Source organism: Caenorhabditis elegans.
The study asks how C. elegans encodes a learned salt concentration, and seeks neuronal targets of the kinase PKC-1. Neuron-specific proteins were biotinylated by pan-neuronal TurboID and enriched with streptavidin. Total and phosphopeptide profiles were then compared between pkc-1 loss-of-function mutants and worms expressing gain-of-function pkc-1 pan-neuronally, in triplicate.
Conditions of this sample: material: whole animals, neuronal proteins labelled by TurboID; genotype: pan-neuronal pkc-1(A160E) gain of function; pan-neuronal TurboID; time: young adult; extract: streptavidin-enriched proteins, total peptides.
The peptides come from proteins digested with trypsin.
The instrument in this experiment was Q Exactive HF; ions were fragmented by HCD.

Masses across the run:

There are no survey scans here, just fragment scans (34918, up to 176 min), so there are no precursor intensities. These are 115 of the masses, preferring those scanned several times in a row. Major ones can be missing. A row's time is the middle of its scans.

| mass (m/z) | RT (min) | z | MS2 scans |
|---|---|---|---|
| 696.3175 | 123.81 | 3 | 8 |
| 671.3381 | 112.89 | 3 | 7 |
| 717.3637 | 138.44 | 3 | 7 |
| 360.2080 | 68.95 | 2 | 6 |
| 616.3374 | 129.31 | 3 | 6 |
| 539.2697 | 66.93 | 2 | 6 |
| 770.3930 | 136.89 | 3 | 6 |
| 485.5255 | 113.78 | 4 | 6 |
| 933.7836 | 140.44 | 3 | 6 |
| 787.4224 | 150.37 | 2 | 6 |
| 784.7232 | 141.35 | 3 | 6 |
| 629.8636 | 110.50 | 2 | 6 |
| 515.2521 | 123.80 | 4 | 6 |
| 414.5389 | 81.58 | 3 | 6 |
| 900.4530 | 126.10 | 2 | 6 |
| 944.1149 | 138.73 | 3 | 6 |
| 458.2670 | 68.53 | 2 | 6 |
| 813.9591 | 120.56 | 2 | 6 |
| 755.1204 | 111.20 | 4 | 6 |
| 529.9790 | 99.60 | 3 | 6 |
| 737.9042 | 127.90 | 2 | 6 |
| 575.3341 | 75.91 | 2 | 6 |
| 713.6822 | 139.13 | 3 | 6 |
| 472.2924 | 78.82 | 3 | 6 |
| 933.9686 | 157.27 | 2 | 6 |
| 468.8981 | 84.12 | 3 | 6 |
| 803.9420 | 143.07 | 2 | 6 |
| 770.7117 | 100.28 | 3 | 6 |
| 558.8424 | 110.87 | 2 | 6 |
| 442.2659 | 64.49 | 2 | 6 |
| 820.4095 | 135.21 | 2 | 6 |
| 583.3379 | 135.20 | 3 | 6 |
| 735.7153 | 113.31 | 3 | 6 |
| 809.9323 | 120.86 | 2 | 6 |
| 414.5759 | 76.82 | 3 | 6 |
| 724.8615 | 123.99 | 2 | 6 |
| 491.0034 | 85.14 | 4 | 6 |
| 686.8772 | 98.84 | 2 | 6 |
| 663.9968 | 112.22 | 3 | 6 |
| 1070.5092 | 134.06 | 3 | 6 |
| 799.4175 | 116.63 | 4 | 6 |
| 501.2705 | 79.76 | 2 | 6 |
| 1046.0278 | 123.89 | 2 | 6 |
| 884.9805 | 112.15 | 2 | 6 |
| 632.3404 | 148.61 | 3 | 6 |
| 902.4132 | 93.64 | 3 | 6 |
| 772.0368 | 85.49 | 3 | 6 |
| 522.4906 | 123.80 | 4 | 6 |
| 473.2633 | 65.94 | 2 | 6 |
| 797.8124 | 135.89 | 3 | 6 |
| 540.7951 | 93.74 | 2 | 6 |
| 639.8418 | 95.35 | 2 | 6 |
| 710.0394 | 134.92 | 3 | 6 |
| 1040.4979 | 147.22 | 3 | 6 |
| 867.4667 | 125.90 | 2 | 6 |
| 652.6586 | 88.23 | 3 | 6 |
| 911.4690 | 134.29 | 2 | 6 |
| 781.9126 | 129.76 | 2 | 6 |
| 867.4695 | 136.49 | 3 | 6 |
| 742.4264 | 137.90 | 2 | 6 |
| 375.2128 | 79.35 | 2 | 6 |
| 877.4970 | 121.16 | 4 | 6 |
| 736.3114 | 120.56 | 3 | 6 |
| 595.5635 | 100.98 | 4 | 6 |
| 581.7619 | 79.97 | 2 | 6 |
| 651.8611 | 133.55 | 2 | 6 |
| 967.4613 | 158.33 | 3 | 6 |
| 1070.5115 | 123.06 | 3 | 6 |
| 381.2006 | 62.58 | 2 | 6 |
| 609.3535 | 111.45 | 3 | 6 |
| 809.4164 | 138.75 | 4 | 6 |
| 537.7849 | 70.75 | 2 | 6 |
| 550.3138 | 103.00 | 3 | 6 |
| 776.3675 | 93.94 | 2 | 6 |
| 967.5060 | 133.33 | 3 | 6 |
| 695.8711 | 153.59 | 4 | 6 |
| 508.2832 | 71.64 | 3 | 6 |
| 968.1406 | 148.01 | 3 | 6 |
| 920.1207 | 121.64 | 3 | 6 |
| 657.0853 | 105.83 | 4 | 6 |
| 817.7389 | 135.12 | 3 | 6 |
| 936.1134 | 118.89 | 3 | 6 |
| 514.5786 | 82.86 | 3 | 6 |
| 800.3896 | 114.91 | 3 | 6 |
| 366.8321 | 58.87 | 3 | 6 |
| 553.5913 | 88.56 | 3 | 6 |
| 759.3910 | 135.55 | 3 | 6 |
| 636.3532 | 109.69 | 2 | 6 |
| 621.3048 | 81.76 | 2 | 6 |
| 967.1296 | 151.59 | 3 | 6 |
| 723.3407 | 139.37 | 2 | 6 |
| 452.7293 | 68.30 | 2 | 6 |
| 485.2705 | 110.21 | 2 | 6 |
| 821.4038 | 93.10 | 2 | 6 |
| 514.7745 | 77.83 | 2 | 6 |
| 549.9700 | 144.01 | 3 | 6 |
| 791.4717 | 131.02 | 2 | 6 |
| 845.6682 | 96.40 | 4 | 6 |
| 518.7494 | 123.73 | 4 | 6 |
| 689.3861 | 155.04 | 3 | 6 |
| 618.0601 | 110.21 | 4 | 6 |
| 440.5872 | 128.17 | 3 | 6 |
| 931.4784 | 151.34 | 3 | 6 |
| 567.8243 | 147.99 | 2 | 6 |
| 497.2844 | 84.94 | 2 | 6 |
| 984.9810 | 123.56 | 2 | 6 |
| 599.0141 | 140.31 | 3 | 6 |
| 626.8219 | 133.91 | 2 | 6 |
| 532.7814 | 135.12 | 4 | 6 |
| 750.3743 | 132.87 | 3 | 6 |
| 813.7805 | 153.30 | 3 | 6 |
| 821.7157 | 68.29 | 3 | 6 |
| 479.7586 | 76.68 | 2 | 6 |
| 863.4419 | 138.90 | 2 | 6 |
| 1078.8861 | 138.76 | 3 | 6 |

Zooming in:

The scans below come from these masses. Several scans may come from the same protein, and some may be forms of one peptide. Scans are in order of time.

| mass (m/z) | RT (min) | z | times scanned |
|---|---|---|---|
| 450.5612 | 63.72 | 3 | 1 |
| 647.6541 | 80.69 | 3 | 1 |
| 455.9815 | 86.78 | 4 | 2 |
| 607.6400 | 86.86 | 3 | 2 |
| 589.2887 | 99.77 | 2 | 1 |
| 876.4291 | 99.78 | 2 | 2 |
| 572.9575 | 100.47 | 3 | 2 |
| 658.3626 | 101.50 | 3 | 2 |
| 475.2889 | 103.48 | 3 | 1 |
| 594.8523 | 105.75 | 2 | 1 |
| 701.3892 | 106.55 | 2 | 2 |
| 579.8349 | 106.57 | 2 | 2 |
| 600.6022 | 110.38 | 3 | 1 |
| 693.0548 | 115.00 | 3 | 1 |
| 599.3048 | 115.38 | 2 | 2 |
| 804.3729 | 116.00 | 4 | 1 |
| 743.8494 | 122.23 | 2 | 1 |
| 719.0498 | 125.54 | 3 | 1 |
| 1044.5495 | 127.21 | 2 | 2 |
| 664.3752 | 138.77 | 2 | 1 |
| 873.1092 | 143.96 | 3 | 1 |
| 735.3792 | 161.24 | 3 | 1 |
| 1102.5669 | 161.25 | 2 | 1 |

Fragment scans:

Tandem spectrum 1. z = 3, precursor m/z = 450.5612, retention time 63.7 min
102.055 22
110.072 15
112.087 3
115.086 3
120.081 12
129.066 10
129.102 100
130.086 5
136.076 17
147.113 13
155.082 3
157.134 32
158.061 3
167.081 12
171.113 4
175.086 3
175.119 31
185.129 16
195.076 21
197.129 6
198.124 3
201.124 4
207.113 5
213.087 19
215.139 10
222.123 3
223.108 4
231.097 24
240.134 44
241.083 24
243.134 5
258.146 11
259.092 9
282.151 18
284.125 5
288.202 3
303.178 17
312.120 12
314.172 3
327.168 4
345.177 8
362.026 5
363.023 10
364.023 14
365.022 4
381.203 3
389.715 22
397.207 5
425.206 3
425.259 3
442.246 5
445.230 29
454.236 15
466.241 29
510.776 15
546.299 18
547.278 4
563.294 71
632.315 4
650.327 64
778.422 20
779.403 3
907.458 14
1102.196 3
Possible identities:
1. EEALEKSPYQR | 99%
Explained peaks: a1 at 102.055, Imm-R-NH3 at 112.087, Imm-Y at 136.076, internal AL-CO at 157.134, y1 at 175.119, internal AL at 185.129, internal LE-CO at 215.139, a2 at 231.097, internal EK-H2O at 240.134, b2-H2O at 241.083, internal LE at 243.134, internal EK at 258.146, b2 at 259.092, y4²⁺ at 282.151, y2 at 303.178, b3-H2O at 312.120, internal EAL at 314.172, internal EKS-H2O at 327.168, internal EKS at 345.177, y6-NH3²⁺ at 381.203, y6²⁺ at 389.715, b4-H2O at 425.206, y7-H2O²⁺ at 445.230, y7²⁺ at 454.236, y3 at 466.241, y8²⁺ at 510.776, y9²⁺ at 546.299, y4 at 563.294, y5-H2O at 632.315, y5 at 650.327, y6 at 778.422, y7 at 907.458

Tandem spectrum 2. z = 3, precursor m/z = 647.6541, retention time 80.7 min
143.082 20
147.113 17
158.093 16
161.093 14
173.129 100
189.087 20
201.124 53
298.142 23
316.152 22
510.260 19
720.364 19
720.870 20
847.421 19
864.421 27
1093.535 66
Possible identities:
1. STNAQLEGGVHSLHSFEK | 90%
Explained peaks: y1 at 147.113, a2 at 161.093, b2 at 189.087, y4 at 510.260, y13²⁺ at 720.364, y13²⁺+i at 720.870, y7 at 847.421

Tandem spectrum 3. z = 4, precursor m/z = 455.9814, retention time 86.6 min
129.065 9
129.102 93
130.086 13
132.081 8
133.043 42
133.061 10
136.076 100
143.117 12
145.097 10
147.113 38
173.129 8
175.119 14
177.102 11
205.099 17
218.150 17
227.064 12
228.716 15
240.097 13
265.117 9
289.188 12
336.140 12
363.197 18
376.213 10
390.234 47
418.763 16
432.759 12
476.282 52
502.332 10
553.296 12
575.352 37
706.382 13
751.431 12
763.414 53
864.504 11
Possible identities:
1. KLLHMAGIEDC(cam)YTAAK | 90%
Explained peaks: y1-H2O at 129.102, y1-NH3 at 130.086, Imm-C(cam) at 133.043, Imm-Y at 136.076, y3²⁺ at 145.097, y1 at 147.113, y2 at 218.150, y3 at 289.188, b7²⁺ at 376.213, y4 at 390.234, b8²⁺ at 432.759, y5 at 553.296, b7 at 751.431, b8 at 864.504

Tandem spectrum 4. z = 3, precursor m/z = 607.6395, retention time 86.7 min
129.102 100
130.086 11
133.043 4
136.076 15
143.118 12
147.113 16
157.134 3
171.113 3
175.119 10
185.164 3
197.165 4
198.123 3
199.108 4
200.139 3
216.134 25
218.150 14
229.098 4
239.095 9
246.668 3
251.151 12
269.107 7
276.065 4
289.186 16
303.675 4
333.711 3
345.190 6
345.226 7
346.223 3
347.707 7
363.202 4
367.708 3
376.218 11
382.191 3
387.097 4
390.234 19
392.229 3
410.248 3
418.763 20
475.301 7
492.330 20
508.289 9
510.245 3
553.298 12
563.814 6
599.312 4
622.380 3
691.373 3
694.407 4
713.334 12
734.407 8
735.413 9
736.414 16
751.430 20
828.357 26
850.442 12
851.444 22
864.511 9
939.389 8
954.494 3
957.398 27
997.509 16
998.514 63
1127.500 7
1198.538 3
The same neutral mass as scan 3, at another charge and at about the same time. Shared peaks include scan 3's b7, b7²⁺, b8, y1, y2, y3, y4 and y5.
Possible identities:
1. KLLHMAGIEDC(cam)YTAAK | 99%
Explained peaks: y1-H2O at 129.102, y1-NH3 at 130.086, Imm-C(cam) at 133.043, Imm-Y at 136.076, y1 at 147.113, y2-H2O at 200.139, y2 at 218.150, b4²⁺ at 246.668, y3 at 289.186, b5-NH3²⁺ at 303.675, b6²⁺ at 347.707, b7-NH3²⁺ at 367.708, b7²⁺ at 376.218, internal LHM at 382.191, y4 at 390.234, b4-NH3 at 475.301, b4 at 492.330, y5 at 553.298, b6 at 694.407, y6 at 713.334, b7-NH3 at 734.407, b7 at 751.430, y7 at 828.357, b8 at 864.511, y8-H2O at 939.389, y8 at 957.398, y10 at 1127.500, y11 at 1198.538
Likely also present: SKFDNLYGIR (2+), giving y1 at 175.119, b2 at 216.134, y3 at 345.226, b3 at 363.202, y4 at 508.289, y6 at 735.413, y7 at 850.442, y8 at 997.509

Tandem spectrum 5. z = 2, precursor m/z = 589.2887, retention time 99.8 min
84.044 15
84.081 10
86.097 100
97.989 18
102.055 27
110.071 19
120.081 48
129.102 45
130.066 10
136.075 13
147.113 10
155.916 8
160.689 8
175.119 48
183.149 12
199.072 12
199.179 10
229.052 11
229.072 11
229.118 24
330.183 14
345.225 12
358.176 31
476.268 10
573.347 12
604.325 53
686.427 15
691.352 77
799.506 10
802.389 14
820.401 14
Possible identities:
1. (pyro)-QFVESGAMAVR | 99%
Explained peaks: a1 at 84.044, Imm-E at 102.055, Imm-F at 120.081, y1 at 175.119, internal VE at 229.118, a3 at 330.183, y3 at 345.225, b3 at 358.176, y4 at 476.268, y6 at 604.325, y7 at 691.352, y8-H2O at 802.389, y8 at 820.401

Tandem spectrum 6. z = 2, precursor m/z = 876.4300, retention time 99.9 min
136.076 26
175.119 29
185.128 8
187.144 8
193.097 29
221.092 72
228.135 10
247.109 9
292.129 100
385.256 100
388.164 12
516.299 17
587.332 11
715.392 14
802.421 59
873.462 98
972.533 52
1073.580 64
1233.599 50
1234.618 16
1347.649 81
Possible identities:
1. GYALNC(cam)TVASQAMPLR | 99%
Explained peaks: Imm-Y at 136.076, y1 at 175.119, internal AL at 185.128, a2 at 193.097, b2 at 221.092, internal LN at 228.135, b3 at 292.129, y3 at 385.256, internal LNC(cam) at 388.164, y4 at 516.299, y5 at 587.332, y6 at 715.392, y7 at 802.421, y8 at 873.462, y9 at 972.533, y10 at 1073.580, y11 at 1233.599, y12 at 1347.649

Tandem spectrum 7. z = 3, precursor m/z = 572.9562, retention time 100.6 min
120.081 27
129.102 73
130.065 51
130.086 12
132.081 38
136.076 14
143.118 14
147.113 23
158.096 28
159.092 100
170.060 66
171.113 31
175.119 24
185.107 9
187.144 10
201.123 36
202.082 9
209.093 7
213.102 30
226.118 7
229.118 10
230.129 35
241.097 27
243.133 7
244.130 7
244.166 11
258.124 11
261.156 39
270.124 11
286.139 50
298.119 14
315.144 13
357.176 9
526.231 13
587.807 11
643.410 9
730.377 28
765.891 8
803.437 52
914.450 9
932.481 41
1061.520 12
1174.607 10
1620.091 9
Possible identities:
1. WAGLDLEEGTIRDNK | 99%
Explained peaks: y1-H2O at 129.102, y1-NH3 at 130.086, y1 at 147.113, Imm-W at 159.092, a2 at 230.129, y2-NH3 at 244.130, b2 at 258.124, y2 at 261.156, internal GLD at 286.139, b3 at 315.144, internal AGLD at 357.176, y10²⁺ at 587.807, y13²⁺ at 730.377, y14²⁺ at 765.891, y7 at 803.437, y8 at 932.481, y9 at 1061.520, y10 at 1174.607

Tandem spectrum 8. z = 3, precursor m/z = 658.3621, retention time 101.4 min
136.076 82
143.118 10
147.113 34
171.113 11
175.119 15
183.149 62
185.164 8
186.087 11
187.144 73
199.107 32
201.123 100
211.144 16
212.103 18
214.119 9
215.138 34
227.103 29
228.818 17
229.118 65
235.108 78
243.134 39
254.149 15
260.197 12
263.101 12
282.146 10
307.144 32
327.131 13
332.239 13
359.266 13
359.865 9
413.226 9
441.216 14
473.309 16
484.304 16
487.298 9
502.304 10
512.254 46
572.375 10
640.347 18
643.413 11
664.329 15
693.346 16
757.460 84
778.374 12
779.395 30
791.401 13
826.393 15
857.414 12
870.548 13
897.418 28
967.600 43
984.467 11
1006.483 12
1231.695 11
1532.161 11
Possible identities:
1. VENN(deam)GKVTYPINAVNVLK | 75%
2. VEN(deam)NGKVTYPINAVNVLK | 15%
Explained peaks for the first candidate: Imm-Y at 136.076, y1 at 147.113, a2 at 201.123, b2 at 229.118, y2 at 260.197, y3 at 359.266, y4 at 473.309, y9²⁺ at 484.304, y5 at 572.375, y6 at 643.413, y7 at 757.460, b8-NH3 at 826.393, y8 at 870.548, y9 at 967.600, b9 at 1006.483, y11 at 1231.695

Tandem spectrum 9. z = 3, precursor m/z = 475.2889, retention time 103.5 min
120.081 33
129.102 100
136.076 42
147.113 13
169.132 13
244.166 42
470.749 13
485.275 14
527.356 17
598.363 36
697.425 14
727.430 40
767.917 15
Possible identities:
1. KGLDAIVAEGPLIK | 90%
Explained peaks: y1-H2O at 129.102, y1 at 147.113, b5 at 485.275, y5 at 527.356, b6 at 598.363, b7 at 697.425, y7 at 727.430

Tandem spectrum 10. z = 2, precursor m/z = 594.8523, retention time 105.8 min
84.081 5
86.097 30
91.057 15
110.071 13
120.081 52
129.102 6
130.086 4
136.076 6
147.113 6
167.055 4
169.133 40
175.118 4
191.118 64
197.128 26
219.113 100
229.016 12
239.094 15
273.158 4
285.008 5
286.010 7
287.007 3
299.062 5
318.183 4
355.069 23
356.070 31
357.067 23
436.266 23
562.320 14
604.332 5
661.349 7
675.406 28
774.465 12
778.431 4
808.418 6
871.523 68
Possible identities:
1. AFVPVLSGSALK | 99%
Explained peaks: Imm-K-NH3 at 84.081, Imm-L/I at 86.097, Imm-F at 120.081, y1-H2O at 129.102, y1-NH3 at 130.086, y1 at 147.113, internal VP-CO at 169.133, a2 at 191.118, internal VP at 197.128, b2 at 219.113, b3 at 318.183, y9²⁺ at 436.266, y6 at 562.320, y7 at 675.406, y8 at 774.465, y9 at 871.523

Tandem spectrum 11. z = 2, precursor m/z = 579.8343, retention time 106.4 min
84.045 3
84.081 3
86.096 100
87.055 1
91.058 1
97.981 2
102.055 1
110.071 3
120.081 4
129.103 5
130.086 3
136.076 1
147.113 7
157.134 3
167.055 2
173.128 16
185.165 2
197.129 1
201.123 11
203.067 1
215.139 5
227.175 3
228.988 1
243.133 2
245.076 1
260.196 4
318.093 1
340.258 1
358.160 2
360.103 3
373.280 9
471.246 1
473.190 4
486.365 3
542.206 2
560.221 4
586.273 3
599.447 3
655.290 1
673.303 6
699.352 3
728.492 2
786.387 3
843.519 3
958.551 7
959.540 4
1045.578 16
Possible identities:
1. ISDDELILIK | 99%
Explained peaks: Imm-E-H2O at 84.045, Imm-K-NH3 at 84.081, Imm-L/I at 86.096, Imm-E at 102.055, y1-H2O at 129.103, y1-NH3 at 130.086, y1 at 147.113, a2 at 173.128, b2 at 201.123, internal SD at 203.067, internal EL-CO at 215.139, internal LI at 227.175, internal EL at 243.133, internal DE at 245.076, y2 at 260.196, internal SDD at 318.093, internal LIL at 340.258, internal DEL at 358.160, internal DDE at 360.103, y3 at 373.280, internal DELI at 471.246, internal DDEL at 473.190, y4 at 486.365, b5-H2O at 542.206, b5 at 560.221, y5 at 599.447, b6-H2O at 655.290, b6 at 673.303, y6 at 728.492, b7 at 786.387, y7 at 843.519, y8 at 958.551, y9 at 1045.578

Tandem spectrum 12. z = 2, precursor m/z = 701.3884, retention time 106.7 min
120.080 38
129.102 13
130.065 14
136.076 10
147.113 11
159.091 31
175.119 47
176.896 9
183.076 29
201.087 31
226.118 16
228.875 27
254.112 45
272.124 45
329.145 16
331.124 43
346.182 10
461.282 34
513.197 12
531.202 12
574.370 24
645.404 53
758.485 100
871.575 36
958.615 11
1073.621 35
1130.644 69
Possible identities:
1. (ac)-ASAGDSILALTGKR | 99%
Explained peaks: y1 at 175.119, b2-H2O at 183.076, b2 at 201.087, b3-H2O at 254.112, b3 at 272.124, b4 at 329.145, internal SAGD at 331.124, y4 at 461.282, b6-H2O at 513.197, b6 at 531.202, y5 at 574.370, y6 at 645.404, y7 at 758.485, y8 at 871.575, y9 at 958.615, y10 at 1073.621, y11 at 1130.644

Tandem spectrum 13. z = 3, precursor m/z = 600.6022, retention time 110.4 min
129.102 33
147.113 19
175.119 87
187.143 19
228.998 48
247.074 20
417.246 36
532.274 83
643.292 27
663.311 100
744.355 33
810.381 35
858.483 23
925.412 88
Possible identities:
1. GKDDVGATMDFMDLER | 99%
Explained peaks: y1 at 175.119, internal MD at 247.074, y3 at 417.246, y4 at 532.274, y5 at 663.311, b8 at 744.355, y6 at 810.381, y7 at 925.412

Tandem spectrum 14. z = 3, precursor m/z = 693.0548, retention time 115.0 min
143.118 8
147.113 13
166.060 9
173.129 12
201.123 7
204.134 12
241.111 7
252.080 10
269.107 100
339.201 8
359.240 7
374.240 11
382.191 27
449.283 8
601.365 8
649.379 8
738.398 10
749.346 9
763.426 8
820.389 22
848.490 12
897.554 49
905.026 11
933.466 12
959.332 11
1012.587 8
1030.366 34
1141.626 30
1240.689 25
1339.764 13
Possible identities:
1. MHLGISVVVEDPAKLEAIR | 99%
Explained peaks: internal IS-CO at 173.129, internal IS at 201.123, a2 at 241.111, b2 at 269.107, y3 at 359.240, b3 at 382.191, y8²⁺ at 449.283, y5 at 601.365, y18³⁺ at 649.379, b7 at 738.398, y14²⁺ at 763.426, y16²⁺ at 848.490, y8 at 897.554, y17²⁺ at 905.026, y9 at 1012.587, y10 at 1141.626, y11 at 1240.689, y12 at 1339.764

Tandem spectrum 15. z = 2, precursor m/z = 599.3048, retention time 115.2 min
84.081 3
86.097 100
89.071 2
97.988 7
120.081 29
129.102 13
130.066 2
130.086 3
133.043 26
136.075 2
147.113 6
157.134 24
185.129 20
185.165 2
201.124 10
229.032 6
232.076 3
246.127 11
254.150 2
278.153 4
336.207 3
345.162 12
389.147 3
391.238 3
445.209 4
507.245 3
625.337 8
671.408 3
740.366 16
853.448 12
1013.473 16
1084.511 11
Possible identities:
1. IAC(cam)LDFSLMK | 99%
Explained peaks: Imm-K-NH3 at 84.081, Imm-L/I at 86.097, Imm-F at 120.081, y1-H2O at 129.102, y1-NH3 at 130.086, Imm-C(cam) at 133.043, y1 at 147.113, a2 at 157.134, b2 at 185.129, internal SL at 201.124, internal AC(cam) at 232.076, y2 at 278.153, b3 at 345.162, internal C(cam)LD at 389.147, y3 at 391.238, y8²⁺ at 507.245, y5 at 625.337, y6 at 740.366, y7 at 853.448, y8 at 1013.473, y9 at 1084.511

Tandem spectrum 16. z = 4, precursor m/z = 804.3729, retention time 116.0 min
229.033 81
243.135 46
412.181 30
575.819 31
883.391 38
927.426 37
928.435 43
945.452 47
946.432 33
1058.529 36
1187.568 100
Possible identities:
1. VRPEDFNSLELDNSLTDGETVHEMMAHK | 60%
Explained peaks: internal LE at 243.135, y7 at 883.391, b8-H2O at 927.426, b8-H2O+i at 928.435, b8 at 945.452, b9 at 1058.529, b10 at 1187.568

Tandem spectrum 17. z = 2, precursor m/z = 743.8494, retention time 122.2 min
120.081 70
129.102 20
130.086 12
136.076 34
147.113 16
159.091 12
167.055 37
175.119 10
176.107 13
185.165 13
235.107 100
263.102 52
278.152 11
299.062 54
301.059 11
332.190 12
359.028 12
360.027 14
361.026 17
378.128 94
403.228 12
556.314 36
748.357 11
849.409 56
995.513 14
Possible identities:
1. DFDFITMDVAGQK | 99%
Explained peaks: Imm-F at 120.081, y1-H2O at 129.102, y1-NH3 at 130.086, y1 at 147.113, a2 at 235.107, b2 at 263.102, y3 at 332.190, b3 at 378.128, y4 at 403.228, y7 at 748.357, y8 at 849.409

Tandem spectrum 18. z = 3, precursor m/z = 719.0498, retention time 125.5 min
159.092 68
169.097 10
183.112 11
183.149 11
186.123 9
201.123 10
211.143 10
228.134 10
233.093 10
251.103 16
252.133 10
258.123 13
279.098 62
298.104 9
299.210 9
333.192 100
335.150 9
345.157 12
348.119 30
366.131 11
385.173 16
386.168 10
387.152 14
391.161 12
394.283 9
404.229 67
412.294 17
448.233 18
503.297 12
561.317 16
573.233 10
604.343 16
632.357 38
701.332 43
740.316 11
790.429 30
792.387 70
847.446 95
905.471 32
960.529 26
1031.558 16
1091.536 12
Possible identities:
1. LGKLPIVNDNGELC(cam)ALLC(cam)R | 99%
Explained peaks: b3 at 299.210, y2 at 335.150, internal LC(cam)A at 345.157, b4-H2O at 394.283, b4 at 412.294, y3 at 448.233, y4 at 561.317, y5 at 632.357, y6 at 792.387, y7 at 905.471, y9 at 1091.536
Likely also present: YDSAPATDGSGTALGWTVAWK (3+), giving b2 at 279.098, y2 at 333.192, b3 at 366.131, y3 at 404.229, y4 at 503.297, y5 at 604.343, y6 at 790.429, y7 at 847.446, y8 at 960.529

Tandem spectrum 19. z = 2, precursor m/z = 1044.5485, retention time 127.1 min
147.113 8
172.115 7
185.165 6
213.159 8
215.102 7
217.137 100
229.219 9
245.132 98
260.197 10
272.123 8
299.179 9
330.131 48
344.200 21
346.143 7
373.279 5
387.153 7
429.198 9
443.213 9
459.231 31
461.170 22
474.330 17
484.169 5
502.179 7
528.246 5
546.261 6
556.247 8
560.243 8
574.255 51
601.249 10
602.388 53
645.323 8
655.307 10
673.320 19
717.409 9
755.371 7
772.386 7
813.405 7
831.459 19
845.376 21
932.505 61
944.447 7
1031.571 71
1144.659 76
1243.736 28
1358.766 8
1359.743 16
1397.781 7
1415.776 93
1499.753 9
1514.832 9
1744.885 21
Possible identities:
1. MLVDDVGDVIVTNDGATILK | 99%
Explained peaks: y1 at 147.113, internal LV-CO at 185.165, internal LV at 213.159, internal VD at 215.102, a2 at 217.137, b2 at 245.132, y2 at 260.197, internal DVG at 272.123, internal VDD at 330.131, b3 at 344.200, y3 at 373.279, internal DDVG at 387.153, internal VDDV at 429.198, internal LVDD at 443.213, b4 at 459.231, y4 at 474.330, a5 at 546.261, b5-H2O at 556.247, b5 at 574.255, y6 at 602.388, b6-H2O at 655.307, b6 at 673.320, y7 at 717.409, y8 at 831.459, b8 at 845.376, y9 at 932.505, b9 at 944.447, y10 at 1031.571, y11 at 1144.659, y12 at 1243.736, y13 at 1358.766, y14-H2O at 1397.781, y14 at 1415.776, y15 at 1514.832, y17 at 1744.885

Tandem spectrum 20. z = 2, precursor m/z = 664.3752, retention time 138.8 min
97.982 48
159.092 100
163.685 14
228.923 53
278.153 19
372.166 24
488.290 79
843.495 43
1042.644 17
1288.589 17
Possible identities:
1. ANWLLLEPIMK | 90%
Explained peaks: Imm-W at 159.092, y2 at 278.153, b3 at 372.166, y4 at 488.290, y7 at 843.495

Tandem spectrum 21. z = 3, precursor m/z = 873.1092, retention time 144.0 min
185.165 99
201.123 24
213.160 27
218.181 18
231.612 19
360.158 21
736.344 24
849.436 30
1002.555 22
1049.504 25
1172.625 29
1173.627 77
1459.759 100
Possible identities:
1. IVTDLSDNSNVPSLLAELGMYTHK | 60%
Explained peaks: a2 at 185.165, internal VT at 201.123, b2 at 213.160, y6-NH3²⁺ at 360.158, y6 at 736.344, y7 at 849.436, y9 at 1049.504, y13 at 1459.759

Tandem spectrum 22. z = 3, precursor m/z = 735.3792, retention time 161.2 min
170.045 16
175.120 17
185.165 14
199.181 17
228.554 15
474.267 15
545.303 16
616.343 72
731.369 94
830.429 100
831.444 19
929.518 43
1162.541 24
Possible identities:
1. IIGPDADFFGELVVDAAEAVR | 90%
Explained peaks: y1 at 175.120, a2 at 199.181, y4 at 474.267, y5 at 545.303, y6 at 616.343, y7 at 731.369, y8 at 830.429, b11 at 1162.541

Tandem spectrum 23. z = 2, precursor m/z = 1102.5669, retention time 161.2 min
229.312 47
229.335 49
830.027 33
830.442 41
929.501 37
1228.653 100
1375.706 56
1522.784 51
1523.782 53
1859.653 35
Possible identities:
1. IIGPDADFFGELVVDAAEAVR | 90%
Explained peaks: y8 at 830.442, y9 at 929.501, y12 at 1228.653, y13 at 1375.706, y14 at 1522.784, y14+i at 1523.782

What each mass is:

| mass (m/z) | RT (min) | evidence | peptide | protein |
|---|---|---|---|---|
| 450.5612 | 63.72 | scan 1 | EEALEKSPYQR | rps-2 |
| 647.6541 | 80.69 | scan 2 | STNAQLEGGVHSLHSFEK | T22D1.3 |
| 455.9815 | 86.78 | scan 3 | KLLHMAGIEDC(cam)YTAAK | rps-2 |
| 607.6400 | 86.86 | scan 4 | KLLHMAGIEDC(cam)YTAAK | rps-2 |
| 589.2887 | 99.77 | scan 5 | (pyro)-QFVESGAMAVR | cct-1 |
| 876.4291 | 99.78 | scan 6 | GYALNC(cam)TVASQAMPLR | cct-1 |
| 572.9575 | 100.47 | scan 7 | WAGLDLEEGTIRDNK | cct-1 |
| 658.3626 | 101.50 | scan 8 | VENN(deam)GKVTYPINAVNVLK (uncertain) | cct-1 |
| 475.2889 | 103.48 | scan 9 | KGLDAIVAEGPLIK | gfm-1 |
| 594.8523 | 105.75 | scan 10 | AFVPVLSGSALK | gfm-1 |
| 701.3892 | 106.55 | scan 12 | (ac)-ASAGDSILALTGKR | cct-1 |
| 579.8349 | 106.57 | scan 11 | ISDDELILIK | cct-1 |
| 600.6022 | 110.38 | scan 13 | GKDDVGATMDFMDLER | gfm-1 |
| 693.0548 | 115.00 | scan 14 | MHLGISVVVEDPAKLEAIR | cct-1 |
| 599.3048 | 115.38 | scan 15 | IAC(cam)LDFSLMK | cct-1 |
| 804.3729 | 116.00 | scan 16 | VRPEDFNSLELDNSLTDGETVHEMMAHK (uncertain) | T22D1.3, if the peptide is right |
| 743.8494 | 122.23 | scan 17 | DFDFITMDVAGQK | T22D1.3 |
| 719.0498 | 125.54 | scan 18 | LGKLPIVNDNGELC(cam)ALLC(cam)R | T22D1.3 |
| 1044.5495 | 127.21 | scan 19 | MLVDDVGDVIVTNDGATILK | cct-1 |
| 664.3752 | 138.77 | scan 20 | ANWLLLEPIMK | gfm-1 |
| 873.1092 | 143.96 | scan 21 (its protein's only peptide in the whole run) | IVTDLSDNSNVPSLLAELGMYTHK (uncertain) | rpoa-2, if the peptide is right (rests on one peptide) |
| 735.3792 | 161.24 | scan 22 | IIGPDADFFGELVVDAAEAVR | cct-1 |
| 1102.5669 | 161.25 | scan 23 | IIGPDADFFGELVVDAAEAVR | cct-1 |

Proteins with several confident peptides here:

- Scans 1, 3 and 4: 2 peptides of Small ribosomal subunit protein uS5 (rps-2, P51403). These scans cover residues 208-223 and 254-264 of its 272 residues.
- Scans 2, 17 and 18: 3 peptides of Inosine-5'-monophosphate dehydrogenase (T22D1.3, Q9GZH3). These scans cover residues 165-177, 224-242 and 514-531 of its 534 residues. Scan 16 may belong here too.
- Scans 5, 6, 7, 8, 11, 12, 14, 15, 19, 22 and 23: 10 peptides of T-complex protein 1 subunit alpha (cct-1, P41988). These scans cover residues 2-15, 48-67, 164-202, 216-231, 237-246, 249-267, 302-312, 359-368 and 488-502 of its 549 residues.
- Scans 9, 10, 13 and 20: 4 peptides of Elongation factor G, mitochondrial (gfm-1, Q9XV52). These scans cover residues 79-94, 289-300, 585-598 and 638-648 of its 750 residues.